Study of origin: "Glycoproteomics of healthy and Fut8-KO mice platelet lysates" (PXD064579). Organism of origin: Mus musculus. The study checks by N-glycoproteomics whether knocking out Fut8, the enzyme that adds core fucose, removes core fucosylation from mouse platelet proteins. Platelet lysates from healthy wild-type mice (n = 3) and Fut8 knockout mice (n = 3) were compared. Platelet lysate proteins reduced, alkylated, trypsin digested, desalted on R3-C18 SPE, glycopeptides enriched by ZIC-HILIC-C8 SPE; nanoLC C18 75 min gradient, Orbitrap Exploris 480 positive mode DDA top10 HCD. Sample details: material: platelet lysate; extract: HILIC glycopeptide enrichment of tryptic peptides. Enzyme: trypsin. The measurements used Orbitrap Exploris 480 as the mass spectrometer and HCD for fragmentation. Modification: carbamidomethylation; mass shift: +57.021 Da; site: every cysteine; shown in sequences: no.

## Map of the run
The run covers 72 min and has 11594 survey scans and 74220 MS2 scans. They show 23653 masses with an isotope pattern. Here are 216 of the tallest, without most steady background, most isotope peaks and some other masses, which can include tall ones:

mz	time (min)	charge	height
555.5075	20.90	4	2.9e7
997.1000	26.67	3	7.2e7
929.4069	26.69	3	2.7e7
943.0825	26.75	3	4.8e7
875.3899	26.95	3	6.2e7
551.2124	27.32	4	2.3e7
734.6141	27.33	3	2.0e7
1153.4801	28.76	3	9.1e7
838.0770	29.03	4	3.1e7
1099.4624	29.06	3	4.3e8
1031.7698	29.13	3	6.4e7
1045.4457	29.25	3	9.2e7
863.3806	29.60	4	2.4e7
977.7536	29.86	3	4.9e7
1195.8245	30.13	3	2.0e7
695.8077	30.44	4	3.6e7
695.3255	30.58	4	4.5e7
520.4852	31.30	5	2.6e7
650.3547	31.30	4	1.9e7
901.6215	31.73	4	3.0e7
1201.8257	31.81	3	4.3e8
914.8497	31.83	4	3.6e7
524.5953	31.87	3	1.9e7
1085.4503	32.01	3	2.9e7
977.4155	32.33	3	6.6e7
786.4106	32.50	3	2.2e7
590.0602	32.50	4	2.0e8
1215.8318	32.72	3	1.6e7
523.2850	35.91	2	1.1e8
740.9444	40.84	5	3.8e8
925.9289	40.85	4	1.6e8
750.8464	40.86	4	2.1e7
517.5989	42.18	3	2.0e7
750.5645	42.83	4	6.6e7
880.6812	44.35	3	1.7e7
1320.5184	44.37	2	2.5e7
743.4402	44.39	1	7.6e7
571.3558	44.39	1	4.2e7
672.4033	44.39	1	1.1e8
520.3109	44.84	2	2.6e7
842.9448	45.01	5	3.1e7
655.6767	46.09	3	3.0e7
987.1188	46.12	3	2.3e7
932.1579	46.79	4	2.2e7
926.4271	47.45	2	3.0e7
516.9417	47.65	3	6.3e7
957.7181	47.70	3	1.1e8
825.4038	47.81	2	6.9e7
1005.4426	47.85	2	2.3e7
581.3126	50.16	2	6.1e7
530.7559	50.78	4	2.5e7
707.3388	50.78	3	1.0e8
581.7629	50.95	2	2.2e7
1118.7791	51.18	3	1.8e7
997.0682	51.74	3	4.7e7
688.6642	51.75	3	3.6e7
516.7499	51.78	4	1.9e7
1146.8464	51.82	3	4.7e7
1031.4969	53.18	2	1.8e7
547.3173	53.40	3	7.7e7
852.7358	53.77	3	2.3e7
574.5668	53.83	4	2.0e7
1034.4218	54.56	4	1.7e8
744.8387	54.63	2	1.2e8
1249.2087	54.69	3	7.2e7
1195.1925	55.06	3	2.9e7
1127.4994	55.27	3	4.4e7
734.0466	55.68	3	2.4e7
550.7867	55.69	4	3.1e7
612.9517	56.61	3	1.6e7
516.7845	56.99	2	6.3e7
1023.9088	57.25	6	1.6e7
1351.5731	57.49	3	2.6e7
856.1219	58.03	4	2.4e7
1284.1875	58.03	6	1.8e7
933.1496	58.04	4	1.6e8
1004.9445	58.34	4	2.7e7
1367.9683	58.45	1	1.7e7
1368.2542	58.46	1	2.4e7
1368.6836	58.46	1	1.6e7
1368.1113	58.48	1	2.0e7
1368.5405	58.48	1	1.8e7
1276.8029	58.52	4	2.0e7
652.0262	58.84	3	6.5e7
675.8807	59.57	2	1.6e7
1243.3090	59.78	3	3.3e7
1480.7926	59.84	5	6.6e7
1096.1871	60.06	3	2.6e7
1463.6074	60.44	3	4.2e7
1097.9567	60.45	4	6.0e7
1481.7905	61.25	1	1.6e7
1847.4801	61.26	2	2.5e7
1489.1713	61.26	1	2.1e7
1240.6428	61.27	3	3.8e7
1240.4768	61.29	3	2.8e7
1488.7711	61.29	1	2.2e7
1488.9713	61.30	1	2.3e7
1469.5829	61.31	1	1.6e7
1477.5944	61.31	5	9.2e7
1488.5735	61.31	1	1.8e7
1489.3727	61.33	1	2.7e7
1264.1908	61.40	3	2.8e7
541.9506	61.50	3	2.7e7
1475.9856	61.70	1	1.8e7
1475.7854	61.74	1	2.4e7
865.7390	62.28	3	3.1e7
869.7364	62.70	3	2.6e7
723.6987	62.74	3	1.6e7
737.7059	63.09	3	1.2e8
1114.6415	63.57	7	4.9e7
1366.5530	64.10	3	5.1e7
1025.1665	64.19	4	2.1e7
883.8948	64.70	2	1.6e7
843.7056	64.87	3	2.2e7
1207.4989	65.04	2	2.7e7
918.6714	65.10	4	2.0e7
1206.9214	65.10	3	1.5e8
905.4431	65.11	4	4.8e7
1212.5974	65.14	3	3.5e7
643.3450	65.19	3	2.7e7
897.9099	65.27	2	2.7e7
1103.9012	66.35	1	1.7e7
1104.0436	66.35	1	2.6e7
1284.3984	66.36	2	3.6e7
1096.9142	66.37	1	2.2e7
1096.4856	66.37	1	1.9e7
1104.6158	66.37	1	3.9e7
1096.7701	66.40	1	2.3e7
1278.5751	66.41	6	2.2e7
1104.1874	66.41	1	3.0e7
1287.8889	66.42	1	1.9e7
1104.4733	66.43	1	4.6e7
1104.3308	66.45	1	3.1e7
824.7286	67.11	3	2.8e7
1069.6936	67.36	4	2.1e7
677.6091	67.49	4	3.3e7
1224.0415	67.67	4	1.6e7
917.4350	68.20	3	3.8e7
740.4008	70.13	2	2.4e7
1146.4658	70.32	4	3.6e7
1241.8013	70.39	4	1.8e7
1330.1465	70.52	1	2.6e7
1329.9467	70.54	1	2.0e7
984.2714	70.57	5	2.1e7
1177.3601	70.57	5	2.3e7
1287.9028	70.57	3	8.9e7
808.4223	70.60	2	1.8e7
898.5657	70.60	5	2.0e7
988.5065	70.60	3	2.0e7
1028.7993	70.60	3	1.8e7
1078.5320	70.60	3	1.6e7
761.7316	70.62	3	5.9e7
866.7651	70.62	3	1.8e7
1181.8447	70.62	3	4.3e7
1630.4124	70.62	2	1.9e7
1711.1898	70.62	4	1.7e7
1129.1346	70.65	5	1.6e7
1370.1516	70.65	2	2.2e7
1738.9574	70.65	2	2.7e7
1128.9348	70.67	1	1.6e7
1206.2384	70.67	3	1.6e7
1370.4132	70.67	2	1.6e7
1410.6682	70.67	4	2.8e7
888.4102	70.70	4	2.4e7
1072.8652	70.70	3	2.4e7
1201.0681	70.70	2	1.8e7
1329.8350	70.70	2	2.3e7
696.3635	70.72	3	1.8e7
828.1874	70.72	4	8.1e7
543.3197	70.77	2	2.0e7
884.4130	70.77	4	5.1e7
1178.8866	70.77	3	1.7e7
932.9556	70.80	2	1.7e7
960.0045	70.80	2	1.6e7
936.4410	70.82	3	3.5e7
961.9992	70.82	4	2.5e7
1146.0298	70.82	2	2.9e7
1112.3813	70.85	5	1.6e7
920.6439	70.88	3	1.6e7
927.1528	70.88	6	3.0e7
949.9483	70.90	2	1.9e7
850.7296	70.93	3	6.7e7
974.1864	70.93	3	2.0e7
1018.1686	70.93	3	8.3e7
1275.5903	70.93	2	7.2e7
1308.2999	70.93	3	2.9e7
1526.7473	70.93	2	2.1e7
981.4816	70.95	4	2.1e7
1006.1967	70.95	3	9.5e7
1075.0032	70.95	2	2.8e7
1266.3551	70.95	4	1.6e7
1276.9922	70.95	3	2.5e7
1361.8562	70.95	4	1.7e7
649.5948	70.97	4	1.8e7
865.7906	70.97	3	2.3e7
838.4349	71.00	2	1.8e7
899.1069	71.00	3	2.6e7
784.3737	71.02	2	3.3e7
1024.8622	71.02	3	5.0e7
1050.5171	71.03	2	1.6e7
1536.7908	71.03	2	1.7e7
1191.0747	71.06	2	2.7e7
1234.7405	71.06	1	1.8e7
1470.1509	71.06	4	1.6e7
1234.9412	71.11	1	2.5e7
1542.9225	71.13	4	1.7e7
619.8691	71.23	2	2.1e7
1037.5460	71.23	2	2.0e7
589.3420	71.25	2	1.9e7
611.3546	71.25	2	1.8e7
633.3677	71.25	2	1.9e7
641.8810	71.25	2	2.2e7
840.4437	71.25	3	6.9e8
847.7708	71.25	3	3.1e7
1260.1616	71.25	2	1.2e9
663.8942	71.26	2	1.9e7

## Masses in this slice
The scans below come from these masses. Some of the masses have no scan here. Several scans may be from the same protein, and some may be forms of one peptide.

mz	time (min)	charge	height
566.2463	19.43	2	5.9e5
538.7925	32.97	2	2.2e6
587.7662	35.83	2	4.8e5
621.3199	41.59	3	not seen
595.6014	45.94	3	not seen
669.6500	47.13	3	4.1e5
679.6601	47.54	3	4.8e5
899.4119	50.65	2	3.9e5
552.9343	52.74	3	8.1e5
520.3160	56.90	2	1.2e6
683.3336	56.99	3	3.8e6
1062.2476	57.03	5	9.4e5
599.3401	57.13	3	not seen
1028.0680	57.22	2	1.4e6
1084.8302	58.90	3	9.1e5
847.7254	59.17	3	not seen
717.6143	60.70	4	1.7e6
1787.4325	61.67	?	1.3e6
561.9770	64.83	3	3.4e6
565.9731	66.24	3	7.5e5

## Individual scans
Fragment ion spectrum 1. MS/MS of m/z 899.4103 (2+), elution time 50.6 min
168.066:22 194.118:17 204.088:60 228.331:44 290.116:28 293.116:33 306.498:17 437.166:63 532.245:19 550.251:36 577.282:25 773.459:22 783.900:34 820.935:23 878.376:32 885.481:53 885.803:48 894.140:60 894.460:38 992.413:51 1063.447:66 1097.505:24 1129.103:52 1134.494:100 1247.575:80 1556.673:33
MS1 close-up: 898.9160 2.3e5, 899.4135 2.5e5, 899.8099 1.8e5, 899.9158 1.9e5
Annotated peaks:
- b3-H2O, 290.12
- internal-YE, 293.12
- b4, 437.17
- b5-H2O, 532.25
- b5, 550.25
- y5, 577.28
- y8, 878.38
- y9, 992.41
- y10, 1063.45
- y11, 1134.49
- y12, 1247.58
Rank 1: GSYEIIAANGEDTDVDK picked at isotope +1
Confidence in the match: 0.90
Could also be: n/a
Source protein: Coagulation factor V (F5, O88783)

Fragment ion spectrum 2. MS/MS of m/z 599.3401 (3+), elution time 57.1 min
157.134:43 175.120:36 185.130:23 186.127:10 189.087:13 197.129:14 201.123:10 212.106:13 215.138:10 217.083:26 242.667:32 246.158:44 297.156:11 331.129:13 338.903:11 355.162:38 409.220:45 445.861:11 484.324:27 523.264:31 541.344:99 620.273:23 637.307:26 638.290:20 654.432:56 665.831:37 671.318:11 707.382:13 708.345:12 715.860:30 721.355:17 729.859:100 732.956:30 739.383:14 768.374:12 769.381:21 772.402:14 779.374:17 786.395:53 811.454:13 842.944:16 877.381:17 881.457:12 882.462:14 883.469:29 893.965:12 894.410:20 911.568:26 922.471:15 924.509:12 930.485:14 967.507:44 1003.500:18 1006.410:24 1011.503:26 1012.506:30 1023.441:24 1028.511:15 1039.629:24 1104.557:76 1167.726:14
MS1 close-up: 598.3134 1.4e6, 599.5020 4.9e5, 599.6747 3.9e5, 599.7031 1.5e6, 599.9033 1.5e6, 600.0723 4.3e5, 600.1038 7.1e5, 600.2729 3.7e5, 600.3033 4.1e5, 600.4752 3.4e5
Annotated peaks:
- y1, 175.12
- a2, 189.09
- b2, 217.08
- y4++, 242.67
- b3, 331.13
- y4, 484.32
- y5, 541.34
- y6, 654.43
- y14++, 732.96
- y9, 911.57
- b10, 1028.51
- y10, 1039.63
- y11, 1167.73
Rank 1: TDNPSIKQSGILGPVIR picked at isotope +1
Confidence in the match: 0.99
Could also be: n/a
Source protein: Coagulation factor V (F5, O88783)

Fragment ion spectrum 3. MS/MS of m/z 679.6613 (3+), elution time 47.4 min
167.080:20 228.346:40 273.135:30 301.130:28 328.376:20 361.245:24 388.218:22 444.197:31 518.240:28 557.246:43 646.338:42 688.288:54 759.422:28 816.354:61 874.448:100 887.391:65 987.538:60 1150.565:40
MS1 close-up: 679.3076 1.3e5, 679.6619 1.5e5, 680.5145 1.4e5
Annotated peaks:
- a2, 273.14
- b2, 301.13
- b8++, 444.20
- y4, 518.24
- b5, 557.25
- y5, 646.34
- b6, 688.29
- y6, 759.42
- b7, 816.35
- y7, 874.45
- b8, 887.39
- y8, 987.54
Rank 1: HYQAGMQAYIDIKNCPK
Confidence in the match: 0.99
Could also be: n/a
Source protein: Coagulation factor V (F5, O88783)

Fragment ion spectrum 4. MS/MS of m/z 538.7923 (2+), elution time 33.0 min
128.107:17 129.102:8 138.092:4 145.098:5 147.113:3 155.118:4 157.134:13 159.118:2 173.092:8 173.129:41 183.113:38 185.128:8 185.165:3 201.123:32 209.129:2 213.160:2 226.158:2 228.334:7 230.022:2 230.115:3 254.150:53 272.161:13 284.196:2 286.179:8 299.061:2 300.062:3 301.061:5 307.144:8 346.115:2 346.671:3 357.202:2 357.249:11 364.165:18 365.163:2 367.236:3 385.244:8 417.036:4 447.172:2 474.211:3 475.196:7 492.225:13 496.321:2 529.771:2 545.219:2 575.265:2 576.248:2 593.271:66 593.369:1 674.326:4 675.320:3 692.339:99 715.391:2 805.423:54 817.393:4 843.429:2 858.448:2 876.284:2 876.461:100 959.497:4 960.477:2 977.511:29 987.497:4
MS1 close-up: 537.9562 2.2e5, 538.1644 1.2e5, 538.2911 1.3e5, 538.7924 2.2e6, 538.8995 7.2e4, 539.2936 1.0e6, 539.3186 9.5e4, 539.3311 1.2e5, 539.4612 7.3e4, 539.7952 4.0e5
Annotated peaks:
- y1-H2O, 129.10
- internal-TA-CO, 145.10
- y1, 147.11
- internal-AI-CO, 157.13
- internal-TA, 173.09
- a2, 173.13
- b2-H2O, 183.11
- internal-AI, 185.13
- internal-IV-CO, 185.17
- b2, 201.12
- internal-IV, 213.16
- internal-TQ, 230.12
- b3-H2O, 254.15
- b3, 272.16
- internal-AIV, 284.20
- internal-TAI, 286.18
- y2, 307.14
- internal-QGC, 346.12
- y6++, 346.67
- a4, 357.25
- y3, 364.17
- b4-H2O, 367.24
- b4, 385.24
- y4-H2O, 474.21
- y4-NH3, 475.20
- y4, 492.23
- y5-H2O, 575.27
- y5-NH3, 576.25
- y5, 593.27
- y6-H2O, 674.33
- y6, 692.34
- y7, 805.42
- y8-H2O, 858.45
- y8, 876.46
- y9-H2O, 959.50
- y9-NH3, 960.48
- y9, 977.51
Rank 1: VTAIVTQGCK
Confidence in the match: 0.99
Could also be: n/a
Source protein: Coagulation factor V (F5, O88783)

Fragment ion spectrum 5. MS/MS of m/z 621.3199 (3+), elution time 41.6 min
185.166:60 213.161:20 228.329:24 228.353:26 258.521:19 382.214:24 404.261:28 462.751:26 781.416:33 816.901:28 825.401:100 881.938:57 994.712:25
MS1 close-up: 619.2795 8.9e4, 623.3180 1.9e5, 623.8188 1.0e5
Annotated peaks:
- a2, 185.17
- b2, 213.16
- y6-H2O++, 382.21
- y3, 404.26
- y6, 781.42
- y12++, 825.40
- y13++, 881.94
Rank 1: VIYRQYEEETFTKR
Confidence in the match: 0.90
Could also be: n/a
Source protein: Coagulation factor V (F5, O88783)

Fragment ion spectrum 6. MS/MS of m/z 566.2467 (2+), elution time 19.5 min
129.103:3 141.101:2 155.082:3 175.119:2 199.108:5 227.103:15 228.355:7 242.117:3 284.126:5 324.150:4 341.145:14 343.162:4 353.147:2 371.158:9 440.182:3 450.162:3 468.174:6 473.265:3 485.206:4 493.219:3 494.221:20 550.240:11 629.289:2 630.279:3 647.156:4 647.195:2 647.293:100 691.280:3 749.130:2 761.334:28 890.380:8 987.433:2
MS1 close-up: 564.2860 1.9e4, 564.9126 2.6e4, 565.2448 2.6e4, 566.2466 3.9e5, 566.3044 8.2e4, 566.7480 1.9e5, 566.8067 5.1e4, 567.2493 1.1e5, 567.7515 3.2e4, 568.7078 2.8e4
Annotated peaks:
- internal-GP, 155.08
- y1, 175.12
- internal-PE-CO, 199.11
- internal-PE, 227.10
- b3, 242.12
- internal-GPE, 284.13
- y6++, 324.15
- internal-PEN, 341.15
- a4, 343.16
- b4-H2O, 353.15
- b4, 371.16
- b5-NH3, 468.17
- y4, 493.22
- y9++, 494.22
- y5, 550.24
- y6-H2O, 629.29
- y6, 647.29
- y7, 761.33
- y8, 890.38
- y9, 987.43
Rank 1: SGPENPGSACR
Confidence in the match: 0.99
Could also be: n/a
Source protein: Coagulation factor V (F5, O88783)

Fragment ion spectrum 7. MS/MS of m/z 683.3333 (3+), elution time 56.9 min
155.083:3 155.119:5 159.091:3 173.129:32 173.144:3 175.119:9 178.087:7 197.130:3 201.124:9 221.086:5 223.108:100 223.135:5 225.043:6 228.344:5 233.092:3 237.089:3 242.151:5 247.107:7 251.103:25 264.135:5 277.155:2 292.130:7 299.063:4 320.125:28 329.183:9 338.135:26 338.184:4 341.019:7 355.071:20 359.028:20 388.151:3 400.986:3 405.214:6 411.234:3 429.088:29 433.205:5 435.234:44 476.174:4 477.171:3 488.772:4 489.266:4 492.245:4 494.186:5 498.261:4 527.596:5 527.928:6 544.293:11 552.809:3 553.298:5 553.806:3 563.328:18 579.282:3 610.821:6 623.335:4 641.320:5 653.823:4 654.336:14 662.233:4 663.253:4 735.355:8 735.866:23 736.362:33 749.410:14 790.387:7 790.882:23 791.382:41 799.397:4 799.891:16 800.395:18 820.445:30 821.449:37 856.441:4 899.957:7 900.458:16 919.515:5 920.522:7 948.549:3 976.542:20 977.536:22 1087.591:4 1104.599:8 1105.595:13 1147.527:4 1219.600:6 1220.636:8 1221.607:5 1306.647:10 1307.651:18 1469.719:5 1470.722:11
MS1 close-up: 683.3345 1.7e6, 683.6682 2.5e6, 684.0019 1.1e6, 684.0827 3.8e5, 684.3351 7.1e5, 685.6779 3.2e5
Annotated peaks:
- immonium W, 159.09
- internal-SI-CO, 173.13
- y1, 175.12
- internal-SI, 201.12
- a2, 223.11
- b2-H2O, 233.09
- internal-IQ, 242.15
- b2, 251.10
- internal-QY-CO, 264.14
- internal-QY, 292.13
- b3-H2O, 320.13
- internal-SIQ, 329.18
- b3, 338.14
- y2, 338.18
- internal-IQY, 405.21
- b4-H2O, 433.21
- y3, 435.23
- y8++, 488.77
- internal-YSIQ, 492.25
- internal-QYSD, 494.19
- y9-NH3++, 544.29
- y9++, 552.81
- y4, 563.33
- b5, 579.28
- y11++, 653.82
- y12++, 735.36
- y5, 749.41
- y13-H2O++, 790.39
- y13-NH3++, 790.88
- y13-NH3++ iso1, 791.38
- y13++, 799.40
- y6, 820.45
- y7, 919.52
- y8, 976.54
- y9, 1104.60
- y10, 1219.60
- y11, 1306.65
- y12, 1469.72
Rank 1: SYSIQYSDQGVAWKPYR
Confidence in the match: 0.99
Could also be: n/a
Source protein: Coagulation factor V (F5, O88783)

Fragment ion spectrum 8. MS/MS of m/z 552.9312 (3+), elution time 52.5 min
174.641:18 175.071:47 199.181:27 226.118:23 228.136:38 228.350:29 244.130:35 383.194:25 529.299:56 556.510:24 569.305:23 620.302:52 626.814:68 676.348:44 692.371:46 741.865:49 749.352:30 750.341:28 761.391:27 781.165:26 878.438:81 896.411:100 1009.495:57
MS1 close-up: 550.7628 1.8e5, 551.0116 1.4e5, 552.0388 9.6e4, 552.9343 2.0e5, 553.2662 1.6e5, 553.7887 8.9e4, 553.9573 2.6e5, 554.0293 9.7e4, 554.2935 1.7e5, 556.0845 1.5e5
Annotated peaks:
- b2, 175.07
- internal-DK, 244.13
- y10++, 569.31
- y6, 620.30
- y11++, 626.81
- y12++, 676.35
- y13++, 741.87
- y7, 749.35
- b7, 761.39
- y8, 896.41
- y9, 1009.50
Rank 1: SSMVDKIFEGNSNTK
Confidence in the match: 0.90
Could also be: n/a
Source protein: Coagulation factor V (F5, O88783)

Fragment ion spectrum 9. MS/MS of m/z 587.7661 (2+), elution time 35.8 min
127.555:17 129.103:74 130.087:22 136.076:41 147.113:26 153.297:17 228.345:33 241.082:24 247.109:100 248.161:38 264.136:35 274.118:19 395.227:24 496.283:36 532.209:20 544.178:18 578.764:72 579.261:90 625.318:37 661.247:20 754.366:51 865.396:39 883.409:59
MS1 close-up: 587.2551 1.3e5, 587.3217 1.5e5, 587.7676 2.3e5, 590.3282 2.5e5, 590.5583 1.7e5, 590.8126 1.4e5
Annotated peaks:
- y1-H2O, 129.10
- y1-NH3, 130.09
- immonium Y, 136.08
- y1, 147.11
- y2, 248.16
- a2, 264.14
- b2-H2O, 274.12
- y3, 395.23
- y4, 496.28
- b4-H2O, 532.21
- parent-H2O++, 578.76
- parent-NH3++, 579.26
- y5, 625.32
- b5-H2O, 661.25
- y6, 754.37
- y7-H2O, 865.40
- y7, 883.41
Rank 1: QYEEETFTK
Confidence in the match: 0.99
Could also be: n/a
Source protein: Coagulation factor V (F5, O88783)

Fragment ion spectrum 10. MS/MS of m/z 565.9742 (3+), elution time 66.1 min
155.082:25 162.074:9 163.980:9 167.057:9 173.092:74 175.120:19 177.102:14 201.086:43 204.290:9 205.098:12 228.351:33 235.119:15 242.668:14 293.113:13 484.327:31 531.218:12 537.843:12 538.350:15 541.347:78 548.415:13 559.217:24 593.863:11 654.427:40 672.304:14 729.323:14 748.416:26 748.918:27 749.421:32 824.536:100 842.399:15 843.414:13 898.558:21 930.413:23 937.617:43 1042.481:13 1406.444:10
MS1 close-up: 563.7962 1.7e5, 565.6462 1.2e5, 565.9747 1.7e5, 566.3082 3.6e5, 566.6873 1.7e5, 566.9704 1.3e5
Annotated peaks:
- internal-GP, 155.08
- a2, 173.09
- y1, 175.12
- b2, 201.09
- y4++, 242.67
- internal-EY, 293.11
- y4, 484.33
- y10++, 537.84
- y10++ iso1, 538.35
- y5, 541.35
- internal-YEEH, 559.22
- y6, 654.43
- y13++, 748.42
- y13++ iso1, 748.92
- y13++ iso2, 749.42
- y8, 824.54
- y9, 937.62
- b9, 1042.48
Rank 1: AEYEEHLGILGPVIR
Confidence in the match: 0.99
Could also be: n/a
Source protein: Coagulation factor V (F5, O88783)

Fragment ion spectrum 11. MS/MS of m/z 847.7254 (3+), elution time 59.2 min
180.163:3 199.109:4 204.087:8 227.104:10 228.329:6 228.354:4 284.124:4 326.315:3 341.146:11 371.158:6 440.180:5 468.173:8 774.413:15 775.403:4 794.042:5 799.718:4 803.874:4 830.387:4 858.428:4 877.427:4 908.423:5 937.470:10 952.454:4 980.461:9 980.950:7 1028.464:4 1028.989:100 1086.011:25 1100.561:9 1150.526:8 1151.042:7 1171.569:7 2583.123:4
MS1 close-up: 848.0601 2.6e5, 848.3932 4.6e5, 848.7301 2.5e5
Annotated peaks:
- internal-PE-CO, 199.11
- internal-PE, 227.10
- internal-GPE, 284.12
- internal-PEN, 341.15
- b4, 371.16
- b5-NH3, 468.17
- y7, 774.41
- y15++, 908.42
- y8, 937.47
- y17++, 980.46
- y18++, 1028.99
- y19++, 1086.01
- y20++, 1150.53
- y10, 1171.57
Rank 1: SGPENPGSACRAWAYYSAVNVER
Confidence in the match: 0.90
Could also be: n/a
Source protein: Coagulation factor V (F5, O88783)

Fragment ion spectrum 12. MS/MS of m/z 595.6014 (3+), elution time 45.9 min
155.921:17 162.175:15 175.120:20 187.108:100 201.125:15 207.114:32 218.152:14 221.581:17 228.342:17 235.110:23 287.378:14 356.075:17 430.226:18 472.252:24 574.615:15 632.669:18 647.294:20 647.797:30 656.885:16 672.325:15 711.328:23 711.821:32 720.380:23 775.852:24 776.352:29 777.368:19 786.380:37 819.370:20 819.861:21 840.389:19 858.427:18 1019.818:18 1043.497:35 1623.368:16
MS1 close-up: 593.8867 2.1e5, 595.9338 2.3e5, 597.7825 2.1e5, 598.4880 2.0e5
Annotated peaks:
- y1, 175.12
- a2, 207.11
- b2, 235.11
- y4, 472.25
- y11++, 647.29
- y11++ iso1, 647.80
- y13++, 711.33
- y6, 720.38
- y14++, 775.85
- y14++ iso1, 776.35
- y15++, 819.37
- y7-NH3, 840.39
- y9, 1043.50
Rank 1: FSEGASYADHTFPAER
Confidence in the match: 0.99
Could also be: n/a
Source protein: Coagulation factor V (F5, O88783)

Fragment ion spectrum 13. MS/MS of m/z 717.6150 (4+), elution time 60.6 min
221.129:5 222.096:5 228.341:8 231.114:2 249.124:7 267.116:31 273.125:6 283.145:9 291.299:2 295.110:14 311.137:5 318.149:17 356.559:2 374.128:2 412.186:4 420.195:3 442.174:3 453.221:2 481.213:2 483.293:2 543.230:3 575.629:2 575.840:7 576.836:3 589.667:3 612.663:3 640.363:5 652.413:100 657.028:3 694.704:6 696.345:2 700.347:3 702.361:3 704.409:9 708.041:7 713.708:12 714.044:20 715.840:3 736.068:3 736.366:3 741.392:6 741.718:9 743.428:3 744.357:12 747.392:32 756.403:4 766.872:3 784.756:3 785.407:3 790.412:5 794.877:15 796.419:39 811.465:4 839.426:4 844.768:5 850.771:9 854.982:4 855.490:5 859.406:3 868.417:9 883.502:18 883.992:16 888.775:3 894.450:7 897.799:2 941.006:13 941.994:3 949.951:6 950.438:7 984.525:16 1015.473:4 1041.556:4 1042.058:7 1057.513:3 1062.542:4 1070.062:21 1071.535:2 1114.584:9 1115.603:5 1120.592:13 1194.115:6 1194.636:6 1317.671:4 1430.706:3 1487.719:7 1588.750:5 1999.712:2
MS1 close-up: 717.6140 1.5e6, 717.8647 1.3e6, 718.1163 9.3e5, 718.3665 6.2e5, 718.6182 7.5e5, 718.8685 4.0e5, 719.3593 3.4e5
Annotated peaks:
- internal-FT-CO, 221.13
- internal-VM, 231.11
- internal-FT, 249.12
- internal-MY-CO, 267.12
- internal-YF-CO, 283.15
- internal-MY, 295.11
- internal-YF, 311.14
- b3, 318.15
- internal-GNSD, 374.13
- internal-YFT, 412.19
- b4, 481.21
- internal-MYFT, 543.23
- y10++, 575.84
- y11++, 640.36
- y6, 652.41
- y19+++, 694.70
- y12++, 704.41
- y20+++, 713.71
- y20+++ iso1, 714.04
- y21+++, 747.39
- b15++, 794.88
- y22+++, 796.42
- y14++, 811.47
- y23+++, 850.77
- y15++, 854.98
- y15++ iso1, 855.49
- b16++, 859.41
- y16++, 883.50
- y24+++, 894.45
- y17++, 941.01
- y18++, 984.53
- y19++, 1041.56
- y19++ iso1, 1042.06
- y20++, 1070.06
- y21++, 1120.59
- y22++, 1194.12
- b15, 1588.75
Rank 1: SVMYFTGNSDGSTIKENRLDPPIVAR
Confidence in the match: 0.99
Could also be: n/a
Source protein: Coagulation factor V (F5, O88783)

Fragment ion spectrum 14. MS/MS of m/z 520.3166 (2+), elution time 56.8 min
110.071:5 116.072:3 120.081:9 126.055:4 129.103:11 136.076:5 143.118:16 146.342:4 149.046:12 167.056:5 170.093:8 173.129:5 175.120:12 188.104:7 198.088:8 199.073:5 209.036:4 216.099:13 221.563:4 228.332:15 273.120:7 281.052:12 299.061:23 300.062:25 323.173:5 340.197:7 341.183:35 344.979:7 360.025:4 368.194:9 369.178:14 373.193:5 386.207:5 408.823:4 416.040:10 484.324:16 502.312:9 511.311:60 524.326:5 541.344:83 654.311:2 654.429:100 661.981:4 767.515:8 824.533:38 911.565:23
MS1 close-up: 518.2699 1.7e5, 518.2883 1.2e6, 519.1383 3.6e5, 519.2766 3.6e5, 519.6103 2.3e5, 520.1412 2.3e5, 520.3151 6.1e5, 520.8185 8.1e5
Annotated peaks:
- y1, 175.12
- a2, 188.10
- b2-H2O, 198.09
- b2-NH3, 199.07
- b2, 216.10
- b3, 273.12
- b4-H2O, 368.19
- b4-NH3, 369.18
- b4, 386.21
- y4, 484.32
- parent-H2O++, 511.31
- y5-NH3, 524.33
- y5, 541.34
- y6, 654.43
- y7, 767.52
- y8, 824.53
- y9, 911.57
Rank 1: QSGILGPVIR
Confidence in the match: 0.99
Could also be: n/a
Source protein: Coagulation factor V (F5, O88783)

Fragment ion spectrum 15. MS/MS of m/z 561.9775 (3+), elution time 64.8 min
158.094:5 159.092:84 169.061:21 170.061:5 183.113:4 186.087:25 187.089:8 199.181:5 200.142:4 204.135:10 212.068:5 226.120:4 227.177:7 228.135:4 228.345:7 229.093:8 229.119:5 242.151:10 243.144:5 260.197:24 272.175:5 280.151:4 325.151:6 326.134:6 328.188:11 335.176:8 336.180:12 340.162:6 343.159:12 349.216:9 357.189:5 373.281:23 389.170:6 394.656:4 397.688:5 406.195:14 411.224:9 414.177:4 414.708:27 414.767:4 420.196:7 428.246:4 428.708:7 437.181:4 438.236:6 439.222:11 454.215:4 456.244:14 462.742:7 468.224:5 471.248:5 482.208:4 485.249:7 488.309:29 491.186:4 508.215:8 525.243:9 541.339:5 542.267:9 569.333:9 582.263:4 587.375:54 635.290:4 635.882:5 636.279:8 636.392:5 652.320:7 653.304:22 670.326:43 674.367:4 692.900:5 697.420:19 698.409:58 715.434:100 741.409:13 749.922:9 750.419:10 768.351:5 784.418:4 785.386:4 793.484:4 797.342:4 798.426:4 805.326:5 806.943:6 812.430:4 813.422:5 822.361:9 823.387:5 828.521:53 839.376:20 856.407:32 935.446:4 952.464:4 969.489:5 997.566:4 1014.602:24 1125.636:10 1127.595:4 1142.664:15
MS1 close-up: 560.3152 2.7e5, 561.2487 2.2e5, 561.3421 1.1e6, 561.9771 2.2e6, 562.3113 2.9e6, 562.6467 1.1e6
Annotated peaks:
- a2, 158.09
- immonium W, 159.09
- b2-NH3, 169.06
- b2, 186.09
- b2 iso1, 187.09
- internal-LL-CO, 199.18
- internal-LL, 227.18
- internal-QV, 228.14
- internal-NN, 229.09
- internal-DL, 229.12
- internal-LQ, 242.15
- internal-NK, 243.14
- y2, 260.20
- internal-VDL, 328.19
- internal-QVD, 343.16
- y6-H2O++, 349.22
- internal-NNK, 357.19
- y3, 373.28
- b4, 414.18
- y7++, 414.77
- b7-NH3++, 420.20
- b7++, 428.71
- internal-LQVD, 456.24
- b8++, 485.25
- y4, 488.31
- b5-NH3, 525.24
- b5, 542.27
- y5, 587.38
- y10++, 635.88
- b6-H2O, 652.32
- b6-NH3, 653.30
- b6, 670.33
- y11++, 692.90
- y6-H2O, 697.42
- y6-NH3, 698.41
- y6, 715.43
- y12-NH3++, 741.41
- y12++, 749.92
- y12++ iso1, 750.42
- y13-NH3++, 798.43
- y13++, 806.94
- y7, 828.52
- b7-NH3, 839.38
- b7, 856.41
- b8-NH3, 952.46
- b8, 969.49
- y8-NH3, 997.57
- y8, 1014.60
- y9-NH3, 1125.64
- y9, 1142.66
Rank 1: ANNNKQWLQVDLLK
Confidence in the match: 0.99
Could also be: n/a
Source protein: Coagulation factor V (F5, O88783)

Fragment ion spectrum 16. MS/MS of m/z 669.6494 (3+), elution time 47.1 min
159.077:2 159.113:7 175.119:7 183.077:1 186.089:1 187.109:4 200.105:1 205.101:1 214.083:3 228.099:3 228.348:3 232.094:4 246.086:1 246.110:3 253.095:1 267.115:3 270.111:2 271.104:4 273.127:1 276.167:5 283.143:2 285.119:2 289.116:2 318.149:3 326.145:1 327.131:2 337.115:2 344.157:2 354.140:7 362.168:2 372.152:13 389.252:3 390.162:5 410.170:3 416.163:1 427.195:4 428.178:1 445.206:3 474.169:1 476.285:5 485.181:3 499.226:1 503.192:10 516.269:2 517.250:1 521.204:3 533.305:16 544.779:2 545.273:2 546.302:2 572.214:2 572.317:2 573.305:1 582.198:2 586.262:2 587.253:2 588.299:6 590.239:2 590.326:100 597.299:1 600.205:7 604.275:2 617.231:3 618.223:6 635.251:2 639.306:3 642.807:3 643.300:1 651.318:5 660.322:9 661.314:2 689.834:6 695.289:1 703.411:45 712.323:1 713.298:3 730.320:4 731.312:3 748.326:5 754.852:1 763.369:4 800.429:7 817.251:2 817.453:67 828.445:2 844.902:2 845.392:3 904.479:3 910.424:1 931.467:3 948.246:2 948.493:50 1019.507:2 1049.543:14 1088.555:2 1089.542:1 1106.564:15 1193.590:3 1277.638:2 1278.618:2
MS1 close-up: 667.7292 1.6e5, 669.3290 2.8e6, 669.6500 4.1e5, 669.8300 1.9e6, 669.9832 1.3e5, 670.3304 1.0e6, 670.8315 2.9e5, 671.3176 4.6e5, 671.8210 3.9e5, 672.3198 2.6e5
Annotated peaks:
- a2, 159.11
- y1, 175.12
- b2, 187.11
- b3, 318.15
- y10-H2O++, 544.78
- y4, 546.30
- y12++, 639.31
- y13++, 689.83
- y14-NH3++, 754.85
- y14++, 763.37
- y15++, 844.90
- y8, 904.48
- y16++, 910.42
- y9, 1019.51
Rank 1: SVMYFTGNSDGSTIKENR picked at isotope +1
Confidence in the match: 0.90
Could also be: n/a
Source protein: Coagulation factor V (F5, O88783)

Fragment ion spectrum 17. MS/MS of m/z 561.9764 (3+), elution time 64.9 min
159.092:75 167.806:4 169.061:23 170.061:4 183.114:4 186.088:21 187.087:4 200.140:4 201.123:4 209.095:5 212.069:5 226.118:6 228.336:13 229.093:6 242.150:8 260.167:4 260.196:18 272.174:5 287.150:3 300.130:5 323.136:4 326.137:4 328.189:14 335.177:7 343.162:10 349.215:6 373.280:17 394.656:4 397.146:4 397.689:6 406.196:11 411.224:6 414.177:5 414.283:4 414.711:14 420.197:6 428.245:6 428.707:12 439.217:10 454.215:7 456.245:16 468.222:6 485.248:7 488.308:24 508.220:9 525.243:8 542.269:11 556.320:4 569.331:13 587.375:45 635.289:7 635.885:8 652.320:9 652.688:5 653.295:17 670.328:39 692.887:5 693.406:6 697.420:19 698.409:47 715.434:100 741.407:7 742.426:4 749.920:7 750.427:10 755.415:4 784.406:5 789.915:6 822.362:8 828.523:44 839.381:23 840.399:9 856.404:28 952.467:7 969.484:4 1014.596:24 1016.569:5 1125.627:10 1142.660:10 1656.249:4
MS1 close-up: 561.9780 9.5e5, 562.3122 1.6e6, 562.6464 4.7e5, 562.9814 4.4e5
Same precursor as scan 15 and at about the same time. Shared peaks include scan 15's y4, y5, y6, y7, y8, y9, y10++ and y12++.
Annotated peaks:
- immonium W, 159.09
- b2-NH3, 169.06
- b2, 186.09
- internal-NN, 229.09
- internal-LQ, 242.15
- y2, 260.20
- b3, 300.13
- internal-VDL, 328.19
- internal-QVD, 343.16
- y6-H2O++, 349.22
- y3, 373.28
- b4-NH3, 397.15
- b4, 414.18
- b7-NH3++, 420.20
- b7++, 428.71
- internal-LQVD, 456.25
- b8++, 485.25
- y4, 488.31
- b5-NH3, 525.24
- b5, 542.27
- internal-KQWL, 556.32
- y5, 587.38
- y10++, 635.89
- b6-H2O, 652.32
- b6-NH3, 653.30
- b6, 670.33
- y6-H2O, 697.42
- y6-NH3, 698.41
- y6, 715.43
- y12-NH3++, 741.41
- y12++, 749.92
- y12++ iso1, 750.43
- y7, 828.52
- b7-NH3, 839.38
- b7, 856.40
- b8-NH3, 952.47
- b8, 969.48
- y8, 1014.60
- y9-NH3, 1125.63
- y9, 1142.66
Rank 1: ANNNKQWLQVDLLK
Confidence in the match: 0.99
Could also be: n/a
Source protein: Coagulation factor V (F5, O88783)

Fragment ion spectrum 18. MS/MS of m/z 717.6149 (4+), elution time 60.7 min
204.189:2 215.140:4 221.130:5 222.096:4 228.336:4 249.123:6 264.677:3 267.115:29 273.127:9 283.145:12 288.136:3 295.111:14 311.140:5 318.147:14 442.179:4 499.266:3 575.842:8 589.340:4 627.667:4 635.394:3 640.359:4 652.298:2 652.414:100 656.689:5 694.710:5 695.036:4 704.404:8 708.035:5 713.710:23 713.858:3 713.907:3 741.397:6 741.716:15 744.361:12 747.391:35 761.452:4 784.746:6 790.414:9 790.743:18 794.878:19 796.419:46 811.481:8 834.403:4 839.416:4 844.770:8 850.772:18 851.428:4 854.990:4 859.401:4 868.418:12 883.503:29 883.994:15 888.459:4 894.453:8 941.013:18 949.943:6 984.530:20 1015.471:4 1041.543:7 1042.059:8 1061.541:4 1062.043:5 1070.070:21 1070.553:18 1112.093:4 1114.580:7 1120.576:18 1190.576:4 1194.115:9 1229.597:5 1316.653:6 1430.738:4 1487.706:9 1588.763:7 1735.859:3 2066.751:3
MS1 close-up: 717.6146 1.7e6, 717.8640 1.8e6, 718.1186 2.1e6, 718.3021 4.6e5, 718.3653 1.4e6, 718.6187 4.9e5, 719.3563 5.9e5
Same precursor as scan 13 and at about the same time. Recurring here: scan 13's y20++, y20+++, y21++, y21+++, y22++, y22+++, y23+++ and y24+++.
Annotated peaks:
- internal-TI, 215.14
- internal-FT-CO, 221.13
- internal-FT, 249.12
- internal-MY-CO, 267.12
- internal-YF-CO, 283.15
- internal-MY, 295.11
- internal-YF, 311.14
- b3, 318.15
- internal-MYF, 442.18
- internal-NRLD, 499.27
- y10++, 575.84
- y16+++, 589.34
- y17+++, 627.67
- y6-NH3, 635.39
- y11++, 640.36
- y6, 652.41
- y18+++, 656.69
- y19+++, 694.71
- y12++, 704.40
- y20+++, 713.71
- y21+++, 747.39
- b15++, 794.88
- y22+++, 796.42
- y14++, 811.48
- y23+++, 850.77
- y15++, 854.99
- b16++, 859.40
- y16++, 883.50
- y24+++, 894.45
- y17++, 941.01
- y18++, 984.53
- y19++, 1041.54
- y20-NH3++, 1061.54
- y20-NH3++ iso1, 1062.04
- y20++, 1070.07
- y21-NH3++, 1112.09
- y21++, 1120.58
- y22++, 1194.12
Rank 1: SVMYFTGNSDGSTIKENRLDPPIVAR
Confidence in the match: 0.99
Could also be: n/a
Source protein: Coagulation factor V (F5, O88783)

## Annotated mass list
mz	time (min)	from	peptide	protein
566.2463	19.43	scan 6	SGPENPGSACR	F5
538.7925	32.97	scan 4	VTAIVTQGCK	F5
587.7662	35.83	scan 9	QYEEETFTK	F5
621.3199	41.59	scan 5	VIYRQYEEETFTKR	F5
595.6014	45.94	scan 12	FSEGASYADHTFPAER	F5
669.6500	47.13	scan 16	SVMYFTGNSDGSTIKENR picked at isotope +1	F5
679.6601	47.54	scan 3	HYQAGMQAYIDIKNCPK	F5
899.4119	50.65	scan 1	GSYEIIAANGEDTDVDK picked at isotope +1	F5
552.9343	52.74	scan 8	SSMVDKIFEGNSNTK	F5
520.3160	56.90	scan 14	QSGILGPVIR	F5
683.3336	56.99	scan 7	SYSIQYSDQGVAWKPYR	F5
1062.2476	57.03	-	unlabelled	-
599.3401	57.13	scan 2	TDNPSIKQSGILGPVIR picked at isotope +1	F5
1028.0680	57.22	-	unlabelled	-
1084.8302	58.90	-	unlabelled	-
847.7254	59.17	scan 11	SGPENPGSACRAWAYYSAVNVER	F5
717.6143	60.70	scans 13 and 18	SVMYFTGNSDGSTIKENRLDPPIVAR	F5
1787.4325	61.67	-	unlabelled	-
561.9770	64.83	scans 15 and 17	ANNNKQWLQVDLLK	F5
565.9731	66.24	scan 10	AEYEEHLGILGPVIR	F5

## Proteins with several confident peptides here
- Scans 1, 2, 3, 4, 5, 6, 7, 8, 9, 10, 11, 12, 13, 14, 15, 16, 17 and 18: 16 peptides of Coagulation factor V (F5, O88783). These scans cover residues 121-136, 314-330, 393-423, 934-950, 1595-1609, 1676-1698, 1973-1998, 2075-2088, 2092-2101, 2111-2127 and 2130-2144 of its 2183 residues.